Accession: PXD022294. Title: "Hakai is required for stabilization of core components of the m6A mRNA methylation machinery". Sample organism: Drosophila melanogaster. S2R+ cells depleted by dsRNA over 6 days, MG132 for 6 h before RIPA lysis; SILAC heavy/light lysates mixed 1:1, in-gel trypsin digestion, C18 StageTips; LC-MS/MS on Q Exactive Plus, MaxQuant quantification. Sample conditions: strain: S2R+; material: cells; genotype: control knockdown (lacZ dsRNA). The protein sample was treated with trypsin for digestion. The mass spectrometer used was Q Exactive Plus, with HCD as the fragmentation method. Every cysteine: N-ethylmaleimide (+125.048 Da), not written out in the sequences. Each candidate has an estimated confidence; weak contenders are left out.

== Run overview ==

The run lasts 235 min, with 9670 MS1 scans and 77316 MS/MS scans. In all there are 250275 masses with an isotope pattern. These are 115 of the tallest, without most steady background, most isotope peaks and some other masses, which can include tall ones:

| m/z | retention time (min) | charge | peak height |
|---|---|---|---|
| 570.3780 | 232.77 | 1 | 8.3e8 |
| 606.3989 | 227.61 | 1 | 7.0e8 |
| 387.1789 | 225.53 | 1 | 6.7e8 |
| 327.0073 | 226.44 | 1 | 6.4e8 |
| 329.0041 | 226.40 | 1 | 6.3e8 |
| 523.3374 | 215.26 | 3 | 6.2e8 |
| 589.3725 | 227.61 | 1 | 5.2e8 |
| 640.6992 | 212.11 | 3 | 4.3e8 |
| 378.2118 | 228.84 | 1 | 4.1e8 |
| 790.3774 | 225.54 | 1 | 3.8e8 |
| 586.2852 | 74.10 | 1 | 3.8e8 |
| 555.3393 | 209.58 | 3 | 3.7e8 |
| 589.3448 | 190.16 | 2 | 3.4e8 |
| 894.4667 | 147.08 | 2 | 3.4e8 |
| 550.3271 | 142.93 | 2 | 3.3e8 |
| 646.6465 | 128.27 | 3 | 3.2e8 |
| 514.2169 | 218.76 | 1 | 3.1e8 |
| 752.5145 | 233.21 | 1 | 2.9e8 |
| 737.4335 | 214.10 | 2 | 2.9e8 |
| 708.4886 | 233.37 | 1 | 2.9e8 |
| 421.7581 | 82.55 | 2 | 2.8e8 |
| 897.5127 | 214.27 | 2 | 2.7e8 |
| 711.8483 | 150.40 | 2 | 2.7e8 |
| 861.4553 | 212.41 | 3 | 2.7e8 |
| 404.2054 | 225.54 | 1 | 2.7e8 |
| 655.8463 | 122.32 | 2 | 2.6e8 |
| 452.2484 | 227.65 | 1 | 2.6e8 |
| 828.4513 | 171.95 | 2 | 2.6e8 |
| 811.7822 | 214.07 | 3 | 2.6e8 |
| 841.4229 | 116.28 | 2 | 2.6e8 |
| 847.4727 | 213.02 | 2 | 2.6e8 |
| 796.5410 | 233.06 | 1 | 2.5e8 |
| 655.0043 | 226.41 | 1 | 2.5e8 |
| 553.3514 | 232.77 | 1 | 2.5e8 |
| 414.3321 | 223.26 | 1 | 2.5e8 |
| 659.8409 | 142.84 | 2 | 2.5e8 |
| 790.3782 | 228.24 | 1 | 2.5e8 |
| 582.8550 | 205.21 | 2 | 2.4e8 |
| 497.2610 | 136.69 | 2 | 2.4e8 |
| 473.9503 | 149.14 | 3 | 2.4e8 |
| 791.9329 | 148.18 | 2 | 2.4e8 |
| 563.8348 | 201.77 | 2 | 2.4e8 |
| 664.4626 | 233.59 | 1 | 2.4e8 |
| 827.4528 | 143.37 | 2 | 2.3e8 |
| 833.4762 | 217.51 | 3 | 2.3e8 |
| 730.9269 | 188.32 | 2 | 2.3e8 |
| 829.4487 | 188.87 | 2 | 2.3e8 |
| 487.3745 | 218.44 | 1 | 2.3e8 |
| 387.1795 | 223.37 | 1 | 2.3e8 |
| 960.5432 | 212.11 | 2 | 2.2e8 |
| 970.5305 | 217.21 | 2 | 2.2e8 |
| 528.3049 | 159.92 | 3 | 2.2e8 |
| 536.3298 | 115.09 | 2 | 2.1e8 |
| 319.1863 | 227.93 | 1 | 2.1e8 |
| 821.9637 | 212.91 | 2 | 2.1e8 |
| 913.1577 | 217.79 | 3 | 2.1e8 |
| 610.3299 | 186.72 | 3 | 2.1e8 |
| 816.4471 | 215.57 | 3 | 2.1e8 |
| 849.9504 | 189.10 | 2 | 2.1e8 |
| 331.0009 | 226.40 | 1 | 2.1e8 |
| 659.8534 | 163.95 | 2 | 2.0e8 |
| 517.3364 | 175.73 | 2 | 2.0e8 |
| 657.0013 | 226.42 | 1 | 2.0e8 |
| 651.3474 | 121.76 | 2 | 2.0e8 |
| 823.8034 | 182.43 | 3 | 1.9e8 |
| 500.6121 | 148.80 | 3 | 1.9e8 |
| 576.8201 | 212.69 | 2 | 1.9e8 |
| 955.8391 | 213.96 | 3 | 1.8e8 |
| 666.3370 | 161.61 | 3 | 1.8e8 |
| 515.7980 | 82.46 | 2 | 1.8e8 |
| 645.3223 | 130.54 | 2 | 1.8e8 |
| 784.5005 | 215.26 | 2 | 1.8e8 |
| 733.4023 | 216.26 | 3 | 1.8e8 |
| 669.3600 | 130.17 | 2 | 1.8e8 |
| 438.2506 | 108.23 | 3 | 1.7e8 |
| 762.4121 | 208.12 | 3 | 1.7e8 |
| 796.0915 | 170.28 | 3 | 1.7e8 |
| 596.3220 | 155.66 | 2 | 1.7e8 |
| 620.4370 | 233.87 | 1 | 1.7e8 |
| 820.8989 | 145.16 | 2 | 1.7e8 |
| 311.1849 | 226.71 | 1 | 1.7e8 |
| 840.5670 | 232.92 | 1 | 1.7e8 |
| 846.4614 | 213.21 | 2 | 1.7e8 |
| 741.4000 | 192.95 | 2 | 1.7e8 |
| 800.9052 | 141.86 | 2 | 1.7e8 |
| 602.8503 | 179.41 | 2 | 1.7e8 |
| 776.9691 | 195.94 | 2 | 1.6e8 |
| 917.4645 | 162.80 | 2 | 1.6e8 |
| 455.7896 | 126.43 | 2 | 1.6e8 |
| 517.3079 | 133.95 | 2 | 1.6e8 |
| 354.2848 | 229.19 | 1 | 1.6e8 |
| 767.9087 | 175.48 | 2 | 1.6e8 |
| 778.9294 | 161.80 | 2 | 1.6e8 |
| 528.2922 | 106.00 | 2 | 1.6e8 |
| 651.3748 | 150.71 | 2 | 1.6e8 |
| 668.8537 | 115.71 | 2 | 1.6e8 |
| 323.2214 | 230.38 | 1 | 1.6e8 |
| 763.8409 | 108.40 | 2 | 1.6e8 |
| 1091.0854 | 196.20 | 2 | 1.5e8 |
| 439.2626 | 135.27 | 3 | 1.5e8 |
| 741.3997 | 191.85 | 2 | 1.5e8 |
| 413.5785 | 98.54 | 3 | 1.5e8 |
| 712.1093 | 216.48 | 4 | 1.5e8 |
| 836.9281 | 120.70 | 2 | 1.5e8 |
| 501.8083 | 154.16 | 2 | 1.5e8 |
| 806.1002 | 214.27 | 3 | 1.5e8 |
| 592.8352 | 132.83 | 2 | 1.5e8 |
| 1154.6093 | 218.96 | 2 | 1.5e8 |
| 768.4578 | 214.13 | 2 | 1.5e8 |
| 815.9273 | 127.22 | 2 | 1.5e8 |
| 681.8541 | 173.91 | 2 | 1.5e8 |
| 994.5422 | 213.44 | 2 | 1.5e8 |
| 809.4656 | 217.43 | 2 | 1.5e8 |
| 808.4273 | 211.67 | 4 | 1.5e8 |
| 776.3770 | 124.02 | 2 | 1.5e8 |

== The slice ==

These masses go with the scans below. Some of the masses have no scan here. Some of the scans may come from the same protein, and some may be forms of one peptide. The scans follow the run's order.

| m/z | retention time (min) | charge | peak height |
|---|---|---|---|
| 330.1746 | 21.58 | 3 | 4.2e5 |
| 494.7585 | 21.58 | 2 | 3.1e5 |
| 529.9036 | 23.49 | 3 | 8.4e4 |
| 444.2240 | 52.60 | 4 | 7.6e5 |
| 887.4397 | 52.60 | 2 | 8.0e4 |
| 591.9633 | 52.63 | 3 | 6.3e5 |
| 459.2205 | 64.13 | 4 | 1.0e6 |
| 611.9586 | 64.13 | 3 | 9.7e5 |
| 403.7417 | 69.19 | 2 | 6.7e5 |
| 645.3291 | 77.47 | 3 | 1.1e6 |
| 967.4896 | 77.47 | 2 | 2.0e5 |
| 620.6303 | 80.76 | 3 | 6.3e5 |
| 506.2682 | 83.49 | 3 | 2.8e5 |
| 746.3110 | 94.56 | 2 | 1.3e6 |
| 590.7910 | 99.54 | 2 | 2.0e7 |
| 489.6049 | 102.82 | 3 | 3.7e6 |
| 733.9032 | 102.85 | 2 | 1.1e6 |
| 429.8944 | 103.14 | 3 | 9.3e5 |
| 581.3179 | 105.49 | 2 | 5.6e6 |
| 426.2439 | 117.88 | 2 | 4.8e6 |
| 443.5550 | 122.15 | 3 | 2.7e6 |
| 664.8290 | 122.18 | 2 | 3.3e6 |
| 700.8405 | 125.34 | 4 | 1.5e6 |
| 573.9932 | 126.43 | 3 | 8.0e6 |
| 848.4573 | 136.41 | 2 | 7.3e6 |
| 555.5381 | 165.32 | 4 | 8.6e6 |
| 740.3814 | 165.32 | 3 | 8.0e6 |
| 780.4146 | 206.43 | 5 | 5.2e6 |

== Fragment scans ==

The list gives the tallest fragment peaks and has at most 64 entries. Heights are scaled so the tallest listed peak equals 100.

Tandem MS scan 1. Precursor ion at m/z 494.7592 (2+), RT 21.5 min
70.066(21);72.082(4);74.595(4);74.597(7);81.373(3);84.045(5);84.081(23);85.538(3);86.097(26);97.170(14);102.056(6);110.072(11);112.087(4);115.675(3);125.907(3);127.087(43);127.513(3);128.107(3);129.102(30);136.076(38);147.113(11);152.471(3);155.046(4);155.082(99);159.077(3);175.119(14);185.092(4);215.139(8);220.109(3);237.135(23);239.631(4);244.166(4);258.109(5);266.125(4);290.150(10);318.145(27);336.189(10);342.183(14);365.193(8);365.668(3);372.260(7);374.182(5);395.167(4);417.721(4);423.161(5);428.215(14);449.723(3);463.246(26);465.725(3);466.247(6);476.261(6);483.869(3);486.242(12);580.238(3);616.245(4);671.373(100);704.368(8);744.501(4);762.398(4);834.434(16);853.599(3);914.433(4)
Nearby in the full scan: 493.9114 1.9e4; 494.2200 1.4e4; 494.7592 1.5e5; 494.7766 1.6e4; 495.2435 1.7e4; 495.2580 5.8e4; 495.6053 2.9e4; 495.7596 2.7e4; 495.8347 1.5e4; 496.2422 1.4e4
Labelled peaks:
imm(P): 70.066
imm(K-NH3): 84.081
a2: 127.087
y1-H2O: 129.102
imm(Y): 136.076
y1: 147.113
b2: 155.082
internal-PS: 185.092
y2: 244.166
a3: 290.150
b3: 318.145
y6++: 336.189
y3: 372.260
y7++: 417.721
internal-PSDK: 428.215
y8++: 466.247
prec-NH3++: 486.242
y6: 671.373
y7: 834.434
ID: GPYPSDKPK 99%
Source protein: RNA helicase aquarius (salsa, Q7KSN8)

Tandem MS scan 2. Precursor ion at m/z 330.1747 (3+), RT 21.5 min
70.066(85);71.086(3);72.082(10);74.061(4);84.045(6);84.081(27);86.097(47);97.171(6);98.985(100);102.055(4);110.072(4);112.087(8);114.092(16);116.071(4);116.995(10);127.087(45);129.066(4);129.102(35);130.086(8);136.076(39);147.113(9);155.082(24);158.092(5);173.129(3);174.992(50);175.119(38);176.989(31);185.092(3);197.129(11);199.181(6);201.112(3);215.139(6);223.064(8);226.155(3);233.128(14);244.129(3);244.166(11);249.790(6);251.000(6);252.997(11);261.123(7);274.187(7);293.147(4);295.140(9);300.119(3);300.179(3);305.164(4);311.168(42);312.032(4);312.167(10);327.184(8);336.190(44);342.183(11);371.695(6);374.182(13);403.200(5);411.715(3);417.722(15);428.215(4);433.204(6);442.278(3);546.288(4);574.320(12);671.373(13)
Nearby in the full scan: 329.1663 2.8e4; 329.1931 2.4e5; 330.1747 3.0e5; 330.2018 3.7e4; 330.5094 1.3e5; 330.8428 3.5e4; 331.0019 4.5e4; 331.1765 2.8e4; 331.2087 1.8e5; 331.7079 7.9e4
Same neutral mass as scan 1, at another charge and at about the same time. The peaks in common include that scan's b2, y1, y2, y6, y6++ and y7++.
Labelled peaks:
imm(P): 70.066
y1++: 74.061
imm(K-NH3): 84.081
a2: 127.087
y1-H2O: 129.102
y1-NH3: 130.086
imm(Y): 136.076
y1: 147.113
b2: 155.082
y2-H2O: 226.155
y2: 244.166
internal-PSD: 300.119
y8+++: 311.168
y6-H2O++: 327.184
y6++: 336.190
y7++: 417.722
internal-PSDK: 428.215
y5: 574.320
y6: 671.373
ID: GPYPSDKPK 99%
Source protein: RNA helicase aquarius (salsa, Q7KSN8)

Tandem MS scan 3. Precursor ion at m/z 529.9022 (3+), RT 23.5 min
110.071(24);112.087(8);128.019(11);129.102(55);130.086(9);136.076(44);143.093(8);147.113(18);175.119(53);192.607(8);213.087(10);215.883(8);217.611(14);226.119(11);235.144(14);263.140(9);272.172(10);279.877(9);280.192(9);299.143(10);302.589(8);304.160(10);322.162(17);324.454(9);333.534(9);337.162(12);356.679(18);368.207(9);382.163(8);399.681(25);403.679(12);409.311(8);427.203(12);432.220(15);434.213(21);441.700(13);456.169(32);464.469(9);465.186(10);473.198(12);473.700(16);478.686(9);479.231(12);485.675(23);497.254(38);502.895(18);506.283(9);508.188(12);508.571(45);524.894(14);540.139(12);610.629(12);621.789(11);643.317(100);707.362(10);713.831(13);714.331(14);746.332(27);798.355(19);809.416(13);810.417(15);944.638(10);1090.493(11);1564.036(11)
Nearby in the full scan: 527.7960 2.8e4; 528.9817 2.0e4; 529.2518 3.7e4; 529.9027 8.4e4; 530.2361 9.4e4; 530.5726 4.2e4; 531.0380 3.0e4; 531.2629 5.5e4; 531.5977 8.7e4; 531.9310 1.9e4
Labelled peaks:
imm(H): 110.071
imm(R-NH3): 112.087
imm(Y): 136.076
y1: 175.119
b5++: 217.611
b3: 226.119
b6++: 299.143
y2: 304.160
y5++: 322.162
internal-GAAH: 337.162
b8++: 399.681
y3: 432.220
b5: 434.213
b9++: 473.198
prec-CH4SO+++: 508.571
y5: 643.317
b8: 798.355
y9-CH4SO: 1090.493
ID: PGAAHYSNM(+15.99)PNQER 99%
Source protein: RNA helicase aquarius (salsa, Q7KSN8)

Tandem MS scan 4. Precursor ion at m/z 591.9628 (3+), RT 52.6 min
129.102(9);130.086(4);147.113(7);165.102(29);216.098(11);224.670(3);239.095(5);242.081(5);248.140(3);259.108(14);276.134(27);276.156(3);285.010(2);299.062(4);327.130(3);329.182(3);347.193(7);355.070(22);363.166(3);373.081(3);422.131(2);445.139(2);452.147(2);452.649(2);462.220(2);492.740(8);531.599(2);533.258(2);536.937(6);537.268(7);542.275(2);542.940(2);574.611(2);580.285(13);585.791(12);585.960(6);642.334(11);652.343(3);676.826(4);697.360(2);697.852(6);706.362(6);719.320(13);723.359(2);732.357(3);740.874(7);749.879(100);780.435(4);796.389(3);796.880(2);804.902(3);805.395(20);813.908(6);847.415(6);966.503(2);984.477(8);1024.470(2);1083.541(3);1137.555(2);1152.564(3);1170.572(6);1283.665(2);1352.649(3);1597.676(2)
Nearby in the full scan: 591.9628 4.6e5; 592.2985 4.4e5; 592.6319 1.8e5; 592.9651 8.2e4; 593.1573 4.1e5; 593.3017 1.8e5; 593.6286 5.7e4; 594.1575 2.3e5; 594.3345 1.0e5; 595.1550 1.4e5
Labelled peaks:
y1-H2O: 129.102
y1-NH3: 130.086
y1: 147.113
internal-QS: 216.098
a2: 248.140
b2-NH3: 259.108
b2: 276.134
y2: 276.156
y3-H2O: 329.182
y3: 347.193
b3: 363.166
y4: 462.220
y9++: 492.740
y5: 533.258
y10++: 542.275
y15+++: 542.940
y11++: 585.791
prec-H2O+++: 585.960
y12++: 642.334
y13-H2O++: 697.360
y13-NH3++: 697.852
y13++: 706.362
y7: 719.320
y15-H2O++: 804.902
y15++: 813.908
y8: 847.415
y9: 984.477
y10: 1083.541
y11-H2O: 1152.564
y11: 1170.572
y12: 1283.665
ID: FQSQISVHKGEADAEK 99%
Source protein: RNA helicase aquarius (salsa, Q7KSN8)

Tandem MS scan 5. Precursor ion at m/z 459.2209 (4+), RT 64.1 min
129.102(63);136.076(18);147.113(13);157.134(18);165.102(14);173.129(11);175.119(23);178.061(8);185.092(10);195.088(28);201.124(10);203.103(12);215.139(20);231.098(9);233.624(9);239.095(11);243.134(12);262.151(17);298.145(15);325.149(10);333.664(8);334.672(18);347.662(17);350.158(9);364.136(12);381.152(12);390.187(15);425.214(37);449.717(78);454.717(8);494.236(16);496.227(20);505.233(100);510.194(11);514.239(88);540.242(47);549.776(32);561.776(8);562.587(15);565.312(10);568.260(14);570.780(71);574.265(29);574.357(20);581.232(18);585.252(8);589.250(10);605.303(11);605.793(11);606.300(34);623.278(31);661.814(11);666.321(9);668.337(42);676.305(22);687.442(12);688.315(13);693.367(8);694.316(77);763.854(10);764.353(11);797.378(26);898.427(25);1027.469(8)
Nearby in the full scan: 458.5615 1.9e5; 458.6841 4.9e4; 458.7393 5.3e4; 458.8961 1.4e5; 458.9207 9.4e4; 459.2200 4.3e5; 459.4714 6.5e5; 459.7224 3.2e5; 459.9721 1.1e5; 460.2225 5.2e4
Labelled peaks:
imm(Y): 136.076
y1: 175.119
internal-GH: 195.088
internal-ET-CO: 203.103
internal-LE-CO: 215.139
internal-ET: 231.098
internal-LE: 243.134
y2: 262.151
y5++: 334.672
b7++: 347.662
internal-GHGE: 381.152
y6-H2O++: 390.187
y3: 425.214
y7++: 449.717
prec-H2O++++: 454.717
b5: 494.236
y8-H2O++: 505.233
y8++: 514.239
y4: 540.242
y9-H2O++: 561.776
y9++: 570.780
y15+++: 574.265
y10++: 606.300
b6: 623.278
y11-H2O++: 661.814
a7: 666.321
y5: 668.337
b7-H2O: 676.305
b7: 694.316
y13++: 763.854
y13++ M+1: 764.353
y6: 797.378
y7: 898.427
y8: 1027.469
ID: LGHGEEALETEKDYSR 99%
Source protein: RNA helicase aquarius (salsa, Q7KSN8)

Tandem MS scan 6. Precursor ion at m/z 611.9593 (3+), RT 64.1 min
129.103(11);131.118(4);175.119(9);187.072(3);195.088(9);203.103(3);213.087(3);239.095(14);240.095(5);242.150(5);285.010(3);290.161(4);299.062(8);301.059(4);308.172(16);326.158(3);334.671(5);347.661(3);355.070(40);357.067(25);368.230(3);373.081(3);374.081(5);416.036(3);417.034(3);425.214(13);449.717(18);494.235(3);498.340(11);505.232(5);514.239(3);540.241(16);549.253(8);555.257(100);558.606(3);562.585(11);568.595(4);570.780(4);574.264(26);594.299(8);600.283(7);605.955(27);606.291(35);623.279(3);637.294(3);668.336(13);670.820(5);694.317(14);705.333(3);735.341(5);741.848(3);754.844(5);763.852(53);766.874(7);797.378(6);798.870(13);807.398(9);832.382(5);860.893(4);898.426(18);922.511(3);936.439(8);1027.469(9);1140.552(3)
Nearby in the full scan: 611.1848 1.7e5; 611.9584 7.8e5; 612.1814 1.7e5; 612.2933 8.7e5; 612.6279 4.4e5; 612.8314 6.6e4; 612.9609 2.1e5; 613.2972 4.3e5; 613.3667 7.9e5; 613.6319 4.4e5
Same neutral mass as scan 5, in a different charge state and at about the same time. Recurring here: that scan's y6, y7, y7++, y8, y8++, y9++, y13++ and y15+++.
Labelled peaks:
y1: 175.119
internal-GE: 187.072
internal-GH: 195.088
b3-H2O: 290.161
b3: 308.172
y5-NH3++: 326.158
y5++: 334.671
b7++: 347.661
y3: 425.214
y7++: 449.717
b5: 494.235
y8-H2O++: 505.232
y8++: 514.239
y4: 540.241
y14+++: 555.257
y9++: 570.780
y15+++: 574.264
prec-H2O+++: 605.955
prec-H2O+++ M+1: 606.291
b6: 623.279
y5: 668.336
y11++: 670.820
b7: 694.317
b13++: 705.333
y12++: 735.341
y13-H2O++: 754.844
y13++: 763.852
y6: 797.378
b8: 807.398
y14++: 832.382
y15++: 860.893
y7: 898.426
b9: 936.439
y8: 1027.469
y9: 1140.552
ID: LGHGEEALETEKDYSR 99%
Source protein: RNA helicase aquarius (salsa, Q7KSN8)

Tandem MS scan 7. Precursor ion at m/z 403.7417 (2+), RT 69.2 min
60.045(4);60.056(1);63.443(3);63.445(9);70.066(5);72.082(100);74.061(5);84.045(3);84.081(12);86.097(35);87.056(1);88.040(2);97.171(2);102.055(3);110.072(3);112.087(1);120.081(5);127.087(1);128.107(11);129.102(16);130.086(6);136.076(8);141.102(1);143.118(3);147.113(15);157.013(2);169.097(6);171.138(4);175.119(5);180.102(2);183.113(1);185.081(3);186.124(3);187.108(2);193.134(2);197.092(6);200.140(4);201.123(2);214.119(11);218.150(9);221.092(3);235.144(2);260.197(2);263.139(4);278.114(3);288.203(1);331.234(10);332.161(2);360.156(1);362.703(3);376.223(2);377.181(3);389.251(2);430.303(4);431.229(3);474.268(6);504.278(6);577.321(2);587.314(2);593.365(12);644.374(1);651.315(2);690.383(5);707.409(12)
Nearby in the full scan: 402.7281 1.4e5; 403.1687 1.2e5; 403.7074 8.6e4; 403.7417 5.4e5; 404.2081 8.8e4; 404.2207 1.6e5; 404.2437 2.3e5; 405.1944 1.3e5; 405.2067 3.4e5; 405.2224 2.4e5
Labelled peaks:
imm(V): 72.082
imm(K-NH3): 84.081
imm(L/I): 86.097
imm(N): 87.056
y1-H2O: 129.102
y1-NH3: 130.086
imm(Y): 136.076
y1: 147.113
a2: 186.124
b2-NH3: 197.092
y2-H2O: 200.140
y2-NH3: 201.123
b2: 214.119
y2: 218.150
internal-YV-CO: 235.144
internal-YV: 263.139
internal-NY: 278.114
y3: 331.234
b3-NH3: 360.156
internal-YVL: 376.223
b3: 377.181
y4: 430.303
y5: 593.365
y6-NH3: 690.383
y6: 707.409
ID: VNYVLAK 99%
Source protein: RNA helicase aquarius (salsa, Q7KSN8)

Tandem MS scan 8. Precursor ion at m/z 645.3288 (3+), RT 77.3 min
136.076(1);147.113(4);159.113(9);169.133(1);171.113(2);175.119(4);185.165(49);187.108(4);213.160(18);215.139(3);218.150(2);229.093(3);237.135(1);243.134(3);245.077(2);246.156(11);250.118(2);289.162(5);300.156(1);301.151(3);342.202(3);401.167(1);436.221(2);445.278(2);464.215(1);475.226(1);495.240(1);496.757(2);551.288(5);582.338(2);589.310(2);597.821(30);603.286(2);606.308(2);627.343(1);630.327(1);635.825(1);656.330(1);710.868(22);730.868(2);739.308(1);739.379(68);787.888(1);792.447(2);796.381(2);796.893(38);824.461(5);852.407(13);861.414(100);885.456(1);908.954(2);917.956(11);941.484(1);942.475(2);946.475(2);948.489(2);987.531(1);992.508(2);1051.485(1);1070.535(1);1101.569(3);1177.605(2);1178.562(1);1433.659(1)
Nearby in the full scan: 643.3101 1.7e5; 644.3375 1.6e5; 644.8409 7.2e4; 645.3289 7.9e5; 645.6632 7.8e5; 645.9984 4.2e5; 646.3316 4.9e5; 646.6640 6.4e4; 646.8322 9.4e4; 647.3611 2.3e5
Labelled peaks:
y1: 175.119
a2: 185.165
b2: 213.160
internal-IE-CO: 215.139
internal-IE: 243.134
internal-ED: 245.077
y2: 289.162
b3: 342.202
y4: 475.226
y10-NH3++: 589.310
y10++: 597.821
y5: 603.286
y12++: 710.868
y13-NH3++: 730.868
y13++: 739.379
y14-H2O++: 787.888
y14++: 796.893
y15-H2O++: 852.407
y15++: 861.414
y16-H2O++: 908.954
y16++: 917.956
y8: 941.484
y10-NH3: 1177.605
ID: VIEDGPEPRPQLQGENR 99%
Source protein: RNA helicase aquarius (salsa, Q7KSN8)

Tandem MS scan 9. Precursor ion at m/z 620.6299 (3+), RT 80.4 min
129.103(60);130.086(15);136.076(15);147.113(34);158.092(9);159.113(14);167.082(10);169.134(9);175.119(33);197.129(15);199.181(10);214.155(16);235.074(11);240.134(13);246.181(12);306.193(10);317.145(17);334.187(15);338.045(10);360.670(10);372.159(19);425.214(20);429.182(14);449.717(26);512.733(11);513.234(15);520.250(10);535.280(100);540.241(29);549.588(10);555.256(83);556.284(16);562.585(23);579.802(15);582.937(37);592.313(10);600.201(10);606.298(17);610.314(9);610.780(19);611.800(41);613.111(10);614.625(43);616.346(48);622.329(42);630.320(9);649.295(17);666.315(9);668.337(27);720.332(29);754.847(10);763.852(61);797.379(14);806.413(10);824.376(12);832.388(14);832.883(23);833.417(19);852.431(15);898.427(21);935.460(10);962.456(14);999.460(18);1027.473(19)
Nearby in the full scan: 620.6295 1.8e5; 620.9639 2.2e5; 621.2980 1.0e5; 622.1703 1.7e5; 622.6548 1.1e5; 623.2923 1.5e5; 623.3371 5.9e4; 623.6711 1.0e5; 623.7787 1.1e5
Against scan 6, this peptide measures about 26.01 Da heavier. Shared peaks include scan 6's y5, y6, y7, y7++, y8, y13++, y14++ and y14+++. Moved by the same mass, divided by the ion's charge: that scan's b3 to 334.187, b5 to 520.250, b6 to 649.295, b7 to 720.332, b7++ to 360.670.
Labelled peaks:
imm(Y): 136.076
y1-NH3: 158.092
a2: 169.134
y1: 175.119
b2: 197.129
a3: 306.193
b3: 334.187
b7++: 360.670
y3: 425.214
y7++: 449.717
b5: 520.250
y4: 540.241
y14+++: 555.256
y10++: 606.298
prec-H2O+++: 614.625
b6: 649.295
y5: 668.337
b7: 720.332
y13-H2O++: 754.847
y13++: 763.852
y6: 797.379
y14++: 832.388
y14++ M+1: 832.883
b8: 833.417
y7: 898.427
b9: 962.456
y8: 1027.473
ID: (+26.02)-LGHGEEALETEKDYSR 75%
Source protein: RNA helicase aquarius (salsa, Q7KSN8), if the peptide is right

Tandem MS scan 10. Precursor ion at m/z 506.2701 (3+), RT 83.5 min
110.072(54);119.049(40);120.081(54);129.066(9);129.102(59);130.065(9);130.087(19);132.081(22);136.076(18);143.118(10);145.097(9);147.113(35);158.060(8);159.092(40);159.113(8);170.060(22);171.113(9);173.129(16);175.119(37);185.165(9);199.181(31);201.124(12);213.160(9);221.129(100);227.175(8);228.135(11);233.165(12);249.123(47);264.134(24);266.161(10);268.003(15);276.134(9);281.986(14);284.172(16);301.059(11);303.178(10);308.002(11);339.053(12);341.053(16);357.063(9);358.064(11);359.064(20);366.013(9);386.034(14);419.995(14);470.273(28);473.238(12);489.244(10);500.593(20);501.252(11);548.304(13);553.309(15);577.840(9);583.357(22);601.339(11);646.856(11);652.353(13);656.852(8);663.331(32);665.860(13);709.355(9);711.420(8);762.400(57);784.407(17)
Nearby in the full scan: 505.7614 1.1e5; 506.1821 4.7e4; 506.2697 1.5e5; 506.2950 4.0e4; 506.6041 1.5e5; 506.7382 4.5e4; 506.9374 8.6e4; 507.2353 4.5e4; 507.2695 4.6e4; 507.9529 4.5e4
Labelled peaks:
imm(H): 110.072
imm(F): 120.081
y1-H2O: 129.102
y1-NH3: 130.087
y1: 147.113
imm(W): 159.092
y2-H2O: 266.161
y2: 284.172
y4: 470.273
prec-NH3+++: 500.593
y5: 583.357
y10++: 601.339
y11-H2O++: 656.852
y11++: 665.860
y6: 711.420
ID: WEKFQSQISVHK 95%
Source protein: RNA helicase aquarius (salsa, Q7KSN8)

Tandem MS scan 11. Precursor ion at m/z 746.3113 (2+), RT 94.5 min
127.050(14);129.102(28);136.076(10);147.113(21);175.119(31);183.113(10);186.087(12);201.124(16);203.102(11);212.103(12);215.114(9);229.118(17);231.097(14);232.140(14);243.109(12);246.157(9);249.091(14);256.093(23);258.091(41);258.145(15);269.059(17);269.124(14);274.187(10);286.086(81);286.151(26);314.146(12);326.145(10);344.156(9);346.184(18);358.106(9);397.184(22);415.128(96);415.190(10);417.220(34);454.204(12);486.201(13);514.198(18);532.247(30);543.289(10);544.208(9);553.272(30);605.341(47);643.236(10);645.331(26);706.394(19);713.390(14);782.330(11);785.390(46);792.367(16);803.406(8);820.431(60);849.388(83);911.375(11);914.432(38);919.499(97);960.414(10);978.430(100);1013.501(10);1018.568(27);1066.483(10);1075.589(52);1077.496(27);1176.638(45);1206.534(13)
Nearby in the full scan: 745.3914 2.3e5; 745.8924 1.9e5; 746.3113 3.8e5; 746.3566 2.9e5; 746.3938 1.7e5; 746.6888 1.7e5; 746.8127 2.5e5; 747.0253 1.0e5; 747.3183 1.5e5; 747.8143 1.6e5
Labelled peaks:
y1: 175.119
internal-EV-CO: 201.124
y2-NH3: 215.114
internal-EV: 229.118
y2: 232.140
a2: 258.091
b2: 286.086
y3: 346.184
internal-CE: 358.106
b3: 415.128
y4: 417.220
a4: 486.201
b4: 514.198
y5: 532.247
b5: 643.236
y6: 645.331
y8-CH4SO: 785.390
y7: 792.367
y8: 849.388
y9-CH4SO: 914.432
y9-H2O: 960.414
y9: 978.430
y10-CH4SO: 1013.501
y10: 1077.496
y11: 1206.534
ID: GCEVEGM(+15.99)LDANGR 99%
Source protein: RNA helicase aquarius (salsa, Q7KSN8)
Likely co-fragmented peptide: GAGGATGVVNTPAYVR, charge 2, m/z 745.39; its peaks: b3 186.087, b4 243.109, y2 274.187, b5 314.146, b6 415.190, y5 605.341, y7 820.431, y8 919.499, y9 1018.568, y10 1075.589, y11 1176.638

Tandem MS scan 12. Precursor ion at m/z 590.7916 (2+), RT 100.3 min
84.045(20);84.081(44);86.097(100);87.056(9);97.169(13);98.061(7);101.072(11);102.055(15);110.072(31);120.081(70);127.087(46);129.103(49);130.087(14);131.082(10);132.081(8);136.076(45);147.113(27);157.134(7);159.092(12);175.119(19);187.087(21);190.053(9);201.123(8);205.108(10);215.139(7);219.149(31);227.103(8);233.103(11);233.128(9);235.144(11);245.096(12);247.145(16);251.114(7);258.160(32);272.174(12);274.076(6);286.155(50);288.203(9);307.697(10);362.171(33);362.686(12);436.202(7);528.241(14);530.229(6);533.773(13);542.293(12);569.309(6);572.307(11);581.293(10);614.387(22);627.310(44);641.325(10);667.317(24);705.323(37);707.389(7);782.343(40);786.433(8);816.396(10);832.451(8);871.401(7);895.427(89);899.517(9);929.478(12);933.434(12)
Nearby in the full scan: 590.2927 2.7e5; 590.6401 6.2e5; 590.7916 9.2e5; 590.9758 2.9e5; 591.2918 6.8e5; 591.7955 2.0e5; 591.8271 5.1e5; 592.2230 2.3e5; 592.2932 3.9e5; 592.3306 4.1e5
Labelled peaks:
imm(Q-NH3): 84.045
imm(L/I): 86.097
imm(N): 87.056
imm(Q): 101.072
imm(Y): 136.076
imm(W): 159.092
y1: 175.119
a2: 258.160
b2: 286.155
y5: 667.317
y6: 782.343
y7: 895.427
ID: VWLDSNQYR 98%
Source protein: RNA helicase aquarius (salsa, Q7KSN8)
Likely co-fragmented peptide: FVDLPGAEM(+15.99)GK, charge 2, m/z 590.29; its peaks: y1 147.113, b2 247.145, b3 362.171, b5 572.307, y7 705.323, y9 933.434

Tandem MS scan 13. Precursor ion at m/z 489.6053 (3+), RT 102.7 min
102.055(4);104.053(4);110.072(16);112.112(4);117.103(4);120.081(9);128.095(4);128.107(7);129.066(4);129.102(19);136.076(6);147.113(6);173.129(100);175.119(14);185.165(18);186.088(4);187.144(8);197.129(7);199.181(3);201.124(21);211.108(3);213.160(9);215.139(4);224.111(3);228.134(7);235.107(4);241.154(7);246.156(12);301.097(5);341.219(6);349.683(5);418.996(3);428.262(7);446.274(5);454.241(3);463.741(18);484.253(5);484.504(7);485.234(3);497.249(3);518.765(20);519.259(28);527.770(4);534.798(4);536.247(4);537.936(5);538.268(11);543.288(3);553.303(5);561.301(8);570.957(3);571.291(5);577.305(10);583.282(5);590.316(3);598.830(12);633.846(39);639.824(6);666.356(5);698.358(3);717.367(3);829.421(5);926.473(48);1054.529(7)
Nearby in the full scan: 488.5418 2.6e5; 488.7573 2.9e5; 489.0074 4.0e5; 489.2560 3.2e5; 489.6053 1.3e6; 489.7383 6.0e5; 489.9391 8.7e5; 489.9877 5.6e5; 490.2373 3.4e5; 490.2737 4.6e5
Labelled peaks:
imm(E): 102.055
imm(Y): 136.076
a2: 173.129
y1: 175.119
internal-LV-CO: 185.165
b2: 201.124
internal-LV: 213.160
internal-VQ: 228.134
y2: 246.156
internal-LVQ: 341.219
y7++: 463.741
y8-H2O++: 518.765
y8-NH3++: 519.259
y8++: 527.770
y4: 538.268
y9++: 577.305
y10++: 633.846
y5: 666.356
y6: 829.421
y7: 926.473
y8: 1054.529
ID: SILVQPYKYEAR 99%
Source protein: RNA helicase aquarius (salsa, Q7KSN8)

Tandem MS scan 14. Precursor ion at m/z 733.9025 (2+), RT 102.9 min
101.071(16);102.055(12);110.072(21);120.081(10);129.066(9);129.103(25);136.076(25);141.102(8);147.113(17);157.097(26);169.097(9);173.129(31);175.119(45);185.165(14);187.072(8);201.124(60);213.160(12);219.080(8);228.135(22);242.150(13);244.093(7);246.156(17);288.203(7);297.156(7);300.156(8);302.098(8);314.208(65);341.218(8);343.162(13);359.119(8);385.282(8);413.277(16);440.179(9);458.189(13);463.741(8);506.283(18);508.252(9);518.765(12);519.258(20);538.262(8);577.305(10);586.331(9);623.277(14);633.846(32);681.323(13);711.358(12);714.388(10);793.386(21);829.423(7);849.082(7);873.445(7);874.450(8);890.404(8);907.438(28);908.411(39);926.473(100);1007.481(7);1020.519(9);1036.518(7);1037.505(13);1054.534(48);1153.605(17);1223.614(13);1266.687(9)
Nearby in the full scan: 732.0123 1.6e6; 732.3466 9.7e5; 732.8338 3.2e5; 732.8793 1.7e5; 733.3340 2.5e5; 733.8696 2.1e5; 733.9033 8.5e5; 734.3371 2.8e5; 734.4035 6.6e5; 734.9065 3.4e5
Same neutral mass as scan 13, at another charge and at about the same time. Recurring here: that scan's y2, y4, y6, y7, y7++, y8, y9++ and y10++.
Labelled peaks:
imm(Q): 101.071
imm(E): 102.055
imm(Y): 136.076
a2: 173.129
y1: 175.119
internal-LV-CO: 185.165
b2: 201.124
internal-LV: 213.160
internal-VQ: 228.135
y2: 246.156
b3: 314.208
internal-LVQ: 341.218
a4: 385.282
b4: 413.277
y7++: 463.741
y8-H2O++: 518.765
y8-NH3++: 519.258
y4: 538.262
y9++: 577.305
y10++: 633.846
internal-PYKYE: 681.323
y6: 829.423
y7: 926.473
y8-H2O: 1036.518
y8-NH3: 1037.505
y8: 1054.534
y9: 1153.605
y10: 1266.687
ID: SILVQPYKYEAR 99%
Source protein: RNA helicase aquarius (salsa, Q7KSN8)

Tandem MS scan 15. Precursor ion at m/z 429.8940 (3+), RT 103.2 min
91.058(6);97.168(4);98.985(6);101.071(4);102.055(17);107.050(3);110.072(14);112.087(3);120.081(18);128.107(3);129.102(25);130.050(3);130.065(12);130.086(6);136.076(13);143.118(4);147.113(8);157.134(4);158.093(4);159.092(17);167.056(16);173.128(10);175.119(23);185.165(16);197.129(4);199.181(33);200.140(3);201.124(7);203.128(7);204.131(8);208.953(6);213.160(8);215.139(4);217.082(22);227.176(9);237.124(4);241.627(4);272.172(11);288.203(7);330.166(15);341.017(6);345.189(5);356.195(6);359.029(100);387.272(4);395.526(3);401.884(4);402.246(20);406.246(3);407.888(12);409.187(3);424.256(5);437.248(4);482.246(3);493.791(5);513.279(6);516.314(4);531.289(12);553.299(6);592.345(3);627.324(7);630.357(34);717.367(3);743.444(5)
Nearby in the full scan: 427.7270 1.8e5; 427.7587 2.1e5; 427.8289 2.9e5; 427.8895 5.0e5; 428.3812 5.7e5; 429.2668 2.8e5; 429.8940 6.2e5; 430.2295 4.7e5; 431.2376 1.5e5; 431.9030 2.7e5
Labelled peaks:
a1: 102.055
imm(R-NH3): 112.087
y1-NH3: 158.093
imm(W): 159.092
y1: 175.119
a2: 215.139
y2: 288.203
y3: 402.246
b4-H2O: 424.256
y4-H2O: 513.279
y4: 531.289
b5-H2O: 553.299
y5: 717.367
ID: EIKAEWENLR 95%
Source protein: RNA helicase aquarius (salsa, Q7KSN8)

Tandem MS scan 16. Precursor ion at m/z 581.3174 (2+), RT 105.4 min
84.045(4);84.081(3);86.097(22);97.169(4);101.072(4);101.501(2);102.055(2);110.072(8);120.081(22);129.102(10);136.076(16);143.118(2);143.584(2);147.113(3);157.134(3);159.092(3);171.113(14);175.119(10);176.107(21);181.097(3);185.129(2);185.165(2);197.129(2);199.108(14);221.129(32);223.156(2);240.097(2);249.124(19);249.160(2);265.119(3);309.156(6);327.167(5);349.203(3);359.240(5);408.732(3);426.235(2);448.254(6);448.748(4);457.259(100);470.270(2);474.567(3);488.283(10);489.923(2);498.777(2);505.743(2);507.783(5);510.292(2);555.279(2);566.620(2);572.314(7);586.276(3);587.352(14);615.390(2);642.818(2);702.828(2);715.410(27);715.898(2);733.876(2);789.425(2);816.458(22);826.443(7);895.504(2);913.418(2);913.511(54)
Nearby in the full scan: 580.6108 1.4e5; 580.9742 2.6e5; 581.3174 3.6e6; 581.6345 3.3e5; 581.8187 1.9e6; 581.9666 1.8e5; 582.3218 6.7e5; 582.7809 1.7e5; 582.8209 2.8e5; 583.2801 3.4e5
Labelled peaks:
imm(E-H2O): 84.045
imm(L/I): 86.097
imm(Q): 101.072
imm(E): 102.055
imm(F): 120.081
internal-AI-CO: 157.134
internal-TP-CO: 171.113
y1: 175.119
internal-TP-H2O: 181.097
internal-AI: 185.129
internal-TP: 199.108
a2: 221.129
b2: 249.124
internal-PTQ-H2O: 309.156
internal-PTQ: 327.167
y6-H2O++: 349.203
y3: 359.240
y7++: 408.732
internal-PTQV: 426.235
y8-H2O++: 448.254
y8-NH3++: 448.748
y8++: 457.259
y4-H2O: 470.270
y4: 488.283
y9-H2O++: 498.777
y9++: 507.783
internal-PTQVE: 555.279
prec-H2O++: 572.314
y5: 587.352
y6: 715.410
y7: 816.458
y8-H2O: 895.504
y8: 913.511
ID: FTPTQVEAIR 99%
Source protein: RNA helicase aquarius (salsa, Q7KSN8)

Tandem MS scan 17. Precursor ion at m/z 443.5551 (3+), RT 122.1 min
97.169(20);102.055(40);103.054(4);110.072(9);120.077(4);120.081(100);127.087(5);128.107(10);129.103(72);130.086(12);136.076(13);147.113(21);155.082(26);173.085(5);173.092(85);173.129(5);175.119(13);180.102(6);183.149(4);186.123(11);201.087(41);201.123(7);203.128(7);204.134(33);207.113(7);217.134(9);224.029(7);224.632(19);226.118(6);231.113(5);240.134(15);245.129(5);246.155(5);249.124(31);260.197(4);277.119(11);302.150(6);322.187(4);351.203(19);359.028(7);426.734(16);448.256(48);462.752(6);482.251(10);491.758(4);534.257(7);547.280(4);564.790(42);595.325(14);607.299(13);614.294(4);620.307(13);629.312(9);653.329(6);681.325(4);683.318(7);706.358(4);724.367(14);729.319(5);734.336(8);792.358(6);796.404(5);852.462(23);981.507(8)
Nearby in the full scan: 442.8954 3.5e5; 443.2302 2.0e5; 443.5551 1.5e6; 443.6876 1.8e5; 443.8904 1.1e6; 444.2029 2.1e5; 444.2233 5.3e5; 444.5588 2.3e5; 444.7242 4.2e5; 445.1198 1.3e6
Labelled peaks:
imm(E): 102.055
imm(F): 120.081
y1-H2O: 129.103
y1-NH3: 130.086
y1: 147.113
a2: 173.092
y2-H2O: 186.123
b2: 201.087
y2: 204.134
internal-FP-CO: 217.134
y4++: 224.632
internal-FP: 245.129
internal-EF-CO: 249.124
internal-EF: 277.119
internal-PFG: 302.150
y3: 351.203
y7++: 426.734
y4: 448.256
y8-H2O++: 482.251
internal-EFEK: 534.257
y9++: 564.790
y5: 595.325
y10-H2O++: 620.307
y10++: 629.312
y6-H2O: 706.358
y6: 724.367
b6: 734.336
y7: 852.462
y8: 981.507
ID: AEFEKEFPFGK 99%
Source protein: RNA helicase aquarius (salsa, Q7KSN8)

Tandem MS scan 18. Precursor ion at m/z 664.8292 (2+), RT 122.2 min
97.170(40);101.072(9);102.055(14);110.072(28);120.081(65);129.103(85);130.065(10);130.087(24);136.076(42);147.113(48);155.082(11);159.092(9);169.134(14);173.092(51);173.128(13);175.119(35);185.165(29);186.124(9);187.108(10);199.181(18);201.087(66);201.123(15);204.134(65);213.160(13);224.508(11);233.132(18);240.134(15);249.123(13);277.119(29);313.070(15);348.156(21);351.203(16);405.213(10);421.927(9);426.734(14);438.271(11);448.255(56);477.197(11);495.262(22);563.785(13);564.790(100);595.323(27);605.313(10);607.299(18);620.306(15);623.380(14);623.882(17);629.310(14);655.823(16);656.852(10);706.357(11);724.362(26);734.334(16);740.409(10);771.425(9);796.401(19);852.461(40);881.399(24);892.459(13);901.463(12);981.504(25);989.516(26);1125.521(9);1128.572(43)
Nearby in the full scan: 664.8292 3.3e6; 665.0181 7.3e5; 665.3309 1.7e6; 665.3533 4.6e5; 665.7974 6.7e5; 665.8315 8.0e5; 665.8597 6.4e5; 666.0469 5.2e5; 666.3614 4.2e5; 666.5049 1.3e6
The same neutral mass as scan 17, at another charge and at about the same time. The peaks in common include scan 17's y4, y5, y6, y7, y7++, y8, y9++ and y10++.
Labelled peaks:
imm(E): 102.055
imm(F): 120.081
y1-H2O: 129.103
y1-NH3: 130.087
y1: 147.113
a2: 173.092
y2-H2O: 186.124
y2-NH3: 187.108
b2: 201.087
y2: 204.134
internal-EF-CO: 249.123
internal-EF: 277.119
b3: 348.156
y3: 351.203
internal-FEK: 405.213
y7++: 426.734
y4: 448.255
b4: 477.197
y9++: 564.790
y5: 595.323
y10-H2O++: 620.306
y10++: 629.310
prec-H2O++: 655.823
y6-H2O: 706.357
y6: 724.362
b6: 734.334
y7: 852.461
b7: 881.399
y8: 981.504
b9: 1125.521
y9: 1128.572
ID: AEFEKEFPFGK 99%
Source protein: RNA helicase aquarius (salsa, Q7KSN8)

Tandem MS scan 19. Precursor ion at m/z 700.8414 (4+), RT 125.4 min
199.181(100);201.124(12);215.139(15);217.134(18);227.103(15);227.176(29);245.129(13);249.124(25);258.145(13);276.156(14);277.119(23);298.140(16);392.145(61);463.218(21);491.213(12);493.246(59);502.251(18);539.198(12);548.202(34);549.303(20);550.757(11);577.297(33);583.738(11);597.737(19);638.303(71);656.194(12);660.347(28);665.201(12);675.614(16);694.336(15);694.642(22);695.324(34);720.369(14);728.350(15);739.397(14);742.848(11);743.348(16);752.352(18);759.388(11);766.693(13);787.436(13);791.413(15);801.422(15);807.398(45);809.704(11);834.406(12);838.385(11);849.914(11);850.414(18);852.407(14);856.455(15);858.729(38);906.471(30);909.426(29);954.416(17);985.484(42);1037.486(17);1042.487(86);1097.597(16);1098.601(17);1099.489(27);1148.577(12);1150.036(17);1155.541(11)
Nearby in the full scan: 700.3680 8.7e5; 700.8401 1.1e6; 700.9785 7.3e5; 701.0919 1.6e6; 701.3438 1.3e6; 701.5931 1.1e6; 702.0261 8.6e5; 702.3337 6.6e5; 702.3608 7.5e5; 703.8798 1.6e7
Labelled peaks:
a2: 199.181
b2: 227.176
y2-H2O: 258.145
y2: 276.156
internal-FED: 392.145
internal-FEDV: 491.213
y8++: 493.246
y4: 502.251
y9++: 550.757
y18+++: 695.324
y19+++: 728.350
y6: 759.388
y20+++: 766.693
y21+++: 809.704
y22+++: 858.729
y8: 985.484
y18++: 1042.487
ID: LIFEDVPIQKESDGEDPEEKPEEK 90%
Source protein: RNA helicase aquarius (salsa, Q7KSN8)

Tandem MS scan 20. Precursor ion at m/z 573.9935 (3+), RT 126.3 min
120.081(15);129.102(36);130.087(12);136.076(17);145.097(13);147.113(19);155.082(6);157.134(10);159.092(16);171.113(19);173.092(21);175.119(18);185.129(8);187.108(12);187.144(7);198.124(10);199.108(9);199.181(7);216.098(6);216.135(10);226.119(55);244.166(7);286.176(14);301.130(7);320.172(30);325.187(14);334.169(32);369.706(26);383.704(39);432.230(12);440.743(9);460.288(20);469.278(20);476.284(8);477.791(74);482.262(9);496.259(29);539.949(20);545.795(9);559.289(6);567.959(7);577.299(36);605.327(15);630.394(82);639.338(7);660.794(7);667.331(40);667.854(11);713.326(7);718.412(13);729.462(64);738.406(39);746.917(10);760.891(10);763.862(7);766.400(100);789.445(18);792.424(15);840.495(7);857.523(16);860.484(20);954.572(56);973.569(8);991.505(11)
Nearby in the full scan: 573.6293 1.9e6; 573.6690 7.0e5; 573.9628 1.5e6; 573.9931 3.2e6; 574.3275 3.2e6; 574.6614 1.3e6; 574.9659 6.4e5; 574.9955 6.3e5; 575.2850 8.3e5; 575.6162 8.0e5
Labelled peaks:
imm(F): 120.081
internal-GL: 171.113
y1: 175.119
internal-VS: 187.108
internal-PQ-CO: 198.124
internal-PQ: 226.119
internal-VSV: 286.176
internal-VPQ: 325.187
b5++: 334.169
b6++: 383.704
b7++: 432.230
y4: 460.288
y9-NH3++: 469.278
y9++: 477.791
b8++: 496.259
b9++: 545.795
y6: 630.394
a5: 639.338
b5: 667.331
y7: 729.462
a6: 738.406
b6: 766.400
y8-NH3: 840.495
y8: 857.523
prec++: 860.484
y9: 954.572
b8: 991.505
ID: HREPFVPQVGLVSVR 99%
Source protein: RNA helicase aquarius (salsa, Q7KSN8)

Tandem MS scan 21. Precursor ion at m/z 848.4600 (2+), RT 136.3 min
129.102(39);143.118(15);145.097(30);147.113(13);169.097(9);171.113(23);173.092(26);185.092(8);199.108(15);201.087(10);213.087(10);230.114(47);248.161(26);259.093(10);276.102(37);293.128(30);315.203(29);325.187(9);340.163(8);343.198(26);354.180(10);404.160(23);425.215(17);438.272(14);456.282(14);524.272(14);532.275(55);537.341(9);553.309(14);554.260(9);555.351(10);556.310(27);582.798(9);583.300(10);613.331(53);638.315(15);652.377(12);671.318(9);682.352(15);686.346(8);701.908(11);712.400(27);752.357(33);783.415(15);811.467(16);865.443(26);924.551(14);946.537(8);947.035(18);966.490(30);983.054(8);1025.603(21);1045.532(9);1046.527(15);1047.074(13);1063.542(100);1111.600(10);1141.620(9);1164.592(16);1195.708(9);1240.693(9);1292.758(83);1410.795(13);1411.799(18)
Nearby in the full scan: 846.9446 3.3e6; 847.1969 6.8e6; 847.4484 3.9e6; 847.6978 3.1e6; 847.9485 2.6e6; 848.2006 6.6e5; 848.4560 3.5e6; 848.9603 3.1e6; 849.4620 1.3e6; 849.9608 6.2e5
Labelled peaks:
y1-H2O: 129.102
y1: 147.113
b3: 276.102
b4-CH4SO: 340.163
b4: 404.160
y6: 556.310
y7: 613.331
b7: 671.318
y15-H2O++: 701.908
y8: 712.400
y9: 811.467
y10: 924.551
y11: 1025.603
y13: 1195.708
y14: 1292.758
ID: AGM(+15.99)QPGLTLVVGPPGTGK 99%
Source protein: RNA helicase aquarius (salsa, Q7KSN8)
Likely co-fragmented peptide: TAGILVNKNETVAVKPAANAEETPTLNNFETK, charge 4, m/z 846.95; its peaks: b2 173.092, b3 230.114, y2 248.161, b4 343.198, b5 456.282, y4 524.272, b6 555.351, y5 638.315, y6 752.357, y7 865.443, y8 966.490, y9 1063.542, b11 1141.620, y10 1164.592, b12 1240.693, b14 1410.795

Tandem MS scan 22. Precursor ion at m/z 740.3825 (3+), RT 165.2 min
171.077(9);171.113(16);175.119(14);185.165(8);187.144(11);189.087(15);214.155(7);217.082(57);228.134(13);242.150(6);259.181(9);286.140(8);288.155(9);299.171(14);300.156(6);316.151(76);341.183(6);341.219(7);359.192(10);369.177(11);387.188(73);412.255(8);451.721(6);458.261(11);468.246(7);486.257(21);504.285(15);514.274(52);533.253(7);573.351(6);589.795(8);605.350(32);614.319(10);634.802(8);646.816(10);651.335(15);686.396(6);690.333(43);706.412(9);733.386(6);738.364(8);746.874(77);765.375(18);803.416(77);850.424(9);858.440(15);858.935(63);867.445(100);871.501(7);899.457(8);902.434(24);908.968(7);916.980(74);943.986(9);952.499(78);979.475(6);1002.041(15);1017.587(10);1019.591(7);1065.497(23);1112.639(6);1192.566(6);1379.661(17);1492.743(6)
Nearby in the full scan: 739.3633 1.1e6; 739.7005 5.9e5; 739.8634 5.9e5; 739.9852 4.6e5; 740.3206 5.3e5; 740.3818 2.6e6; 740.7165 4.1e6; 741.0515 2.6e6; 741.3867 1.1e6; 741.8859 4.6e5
Labelled peaks:
internal-VA: 171.113
y1: 175.119
a2: 189.087
internal-QI-CO: 214.155
b2: 217.082
internal-VQ: 228.134
internal-QI: 242.150
internal-DVA: 286.140
a3: 288.155
internal-AVQ: 299.171
b3: 316.151
internal-VQI: 341.219
a4: 359.192
b4-H2O: 369.177
b4: 387.188
internal-AVQI: 412.255
y7++: 451.721
a5: 458.261
b5-H2O: 468.246
b5: 486.257
y4: 514.274
y8++: 533.253
y9++: 589.795
b6: 614.319
y10++: 646.816
y5: 651.335
y11++: 690.333
y12-NH3++: 738.364
y12++: 746.874
y6: 765.375
y13++: 803.416
y14-H2O++: 858.440
y14-NH3++: 858.935
y14++: 867.445
y7: 902.434
y15++: 916.980
y16-NH3++: 943.986
y16++: 952.499
y17++: 1002.041
y8: 1065.497
y11: 1379.661
y12: 1492.743
ID: TDVAVQIISNIYHNHPNQR 99%
Source protein: RNA helicase aquarius (salsa, Q7KSN8)

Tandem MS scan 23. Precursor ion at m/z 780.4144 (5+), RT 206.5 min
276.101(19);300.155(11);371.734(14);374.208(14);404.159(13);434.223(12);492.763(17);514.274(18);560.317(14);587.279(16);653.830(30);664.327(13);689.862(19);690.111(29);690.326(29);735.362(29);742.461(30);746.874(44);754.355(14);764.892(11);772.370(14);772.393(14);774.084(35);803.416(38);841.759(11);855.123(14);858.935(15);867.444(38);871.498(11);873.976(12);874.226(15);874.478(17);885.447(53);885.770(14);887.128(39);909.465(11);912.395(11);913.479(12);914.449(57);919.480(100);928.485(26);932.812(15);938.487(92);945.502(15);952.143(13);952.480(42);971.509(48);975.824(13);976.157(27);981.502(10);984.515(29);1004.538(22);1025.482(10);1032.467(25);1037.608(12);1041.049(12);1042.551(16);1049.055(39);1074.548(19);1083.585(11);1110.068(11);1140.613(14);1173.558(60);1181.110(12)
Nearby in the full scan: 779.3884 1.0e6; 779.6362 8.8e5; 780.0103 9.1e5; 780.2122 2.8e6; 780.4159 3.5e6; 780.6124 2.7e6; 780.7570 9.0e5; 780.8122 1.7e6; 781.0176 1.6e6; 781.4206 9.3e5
Labelled peaks:
b3: 276.101
b4: 404.159
y4: 514.274
y11++: 690.326
y12++: 746.874
b8-H2O: 754.355
b8: 772.370
y13++: 803.416
y14-NH3++: 858.935
y14++: 867.444
b9: 885.447
y24+++: 887.128
y25+++: 919.480
y26+++: 938.487
y27+++: 971.509
b10: 984.515
y28+++: 1004.538
b11: 1083.585
y19++: 1110.068
b12: 1140.613
ID: AGM(+15.99)QPGLTLVVGPPGTGKTDVAVQIISNIYHNHPNQR isolated at M+2 90%
Source protein: RNA helicase aquarius (salsa, Q7KSN8)

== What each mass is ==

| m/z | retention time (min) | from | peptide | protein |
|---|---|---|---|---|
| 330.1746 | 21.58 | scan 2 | GPYPSDKPK | salsa |
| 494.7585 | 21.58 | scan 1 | GPYPSDKPK | salsa |
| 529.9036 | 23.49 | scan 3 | PGAAHYSNM(+15.99)PNQER | salsa |
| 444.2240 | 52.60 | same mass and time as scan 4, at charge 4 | FQSQISVHKGEADAEK | salsa |
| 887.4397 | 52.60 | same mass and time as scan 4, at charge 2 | FQSQISVHKGEADAEK | salsa |
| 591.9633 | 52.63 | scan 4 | FQSQISVHKGEADAEK | salsa |
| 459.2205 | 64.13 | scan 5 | LGHGEEALETEKDYSR | salsa |
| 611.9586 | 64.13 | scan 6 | LGHGEEALETEKDYSR | salsa |
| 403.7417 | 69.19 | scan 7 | VNYVLAK | salsa |
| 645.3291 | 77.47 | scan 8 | VIEDGPEPRPQLQGENR | salsa |
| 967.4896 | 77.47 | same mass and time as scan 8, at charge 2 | VIEDGPEPRPQLQGENR | salsa |
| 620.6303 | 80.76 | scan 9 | (+26.02)-LGHGEEALETEKDYSR (uncertain) | salsa, if the peptide is right |
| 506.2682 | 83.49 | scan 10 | WEKFQSQISVHK | salsa |
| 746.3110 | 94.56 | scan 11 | GCEVEGM(+15.99)LDANGR | salsa |
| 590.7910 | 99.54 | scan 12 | VWLDSNQYR | salsa |
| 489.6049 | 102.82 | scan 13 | SILVQPYKYEAR | salsa |
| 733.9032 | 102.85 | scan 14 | SILVQPYKYEAR | salsa |
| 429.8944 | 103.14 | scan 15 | EIKAEWENLR | salsa |
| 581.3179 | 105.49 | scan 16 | FTPTQVEAIR | salsa |
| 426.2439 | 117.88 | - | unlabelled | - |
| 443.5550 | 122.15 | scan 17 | AEFEKEFPFGK | salsa |
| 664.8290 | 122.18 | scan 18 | AEFEKEFPFGK | salsa |
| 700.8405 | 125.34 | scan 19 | LIFEDVPIQKESDGEDPEEKPEEK | salsa |
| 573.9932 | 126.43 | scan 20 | HREPFVPQVGLVSVR | salsa |
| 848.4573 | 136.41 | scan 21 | AGM(+15.99)QPGLTLVVGPPGTGK | salsa |
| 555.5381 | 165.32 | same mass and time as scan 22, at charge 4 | TDVAVQIISNIYHNHPNQR | salsa |
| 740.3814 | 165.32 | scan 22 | TDVAVQIISNIYHNHPNQR | salsa |
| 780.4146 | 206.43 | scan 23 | AGM(+15.99)QPGLTLVVGPPGTGKTDVAVQIISNIYHNHPNQR isolated at M+2 | salsa |

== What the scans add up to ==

- Scans 1, 2, 3, 4, 5, 6, 7, 8, 10, 11, 12, 13, 14, 15, 16, 17, 18, 19, 20, 21, 22 and 23: 18 peptides of RNA helicase aquarius (salsa, Q7KSN8). These scans cover residues 563-572, 594-638, 642-650, 711-724, 762-785, 789-809, 815-861, 892-907, 911-917, 957-975 and 978-988 of its 1486 residues. Scan 9 may belong here too.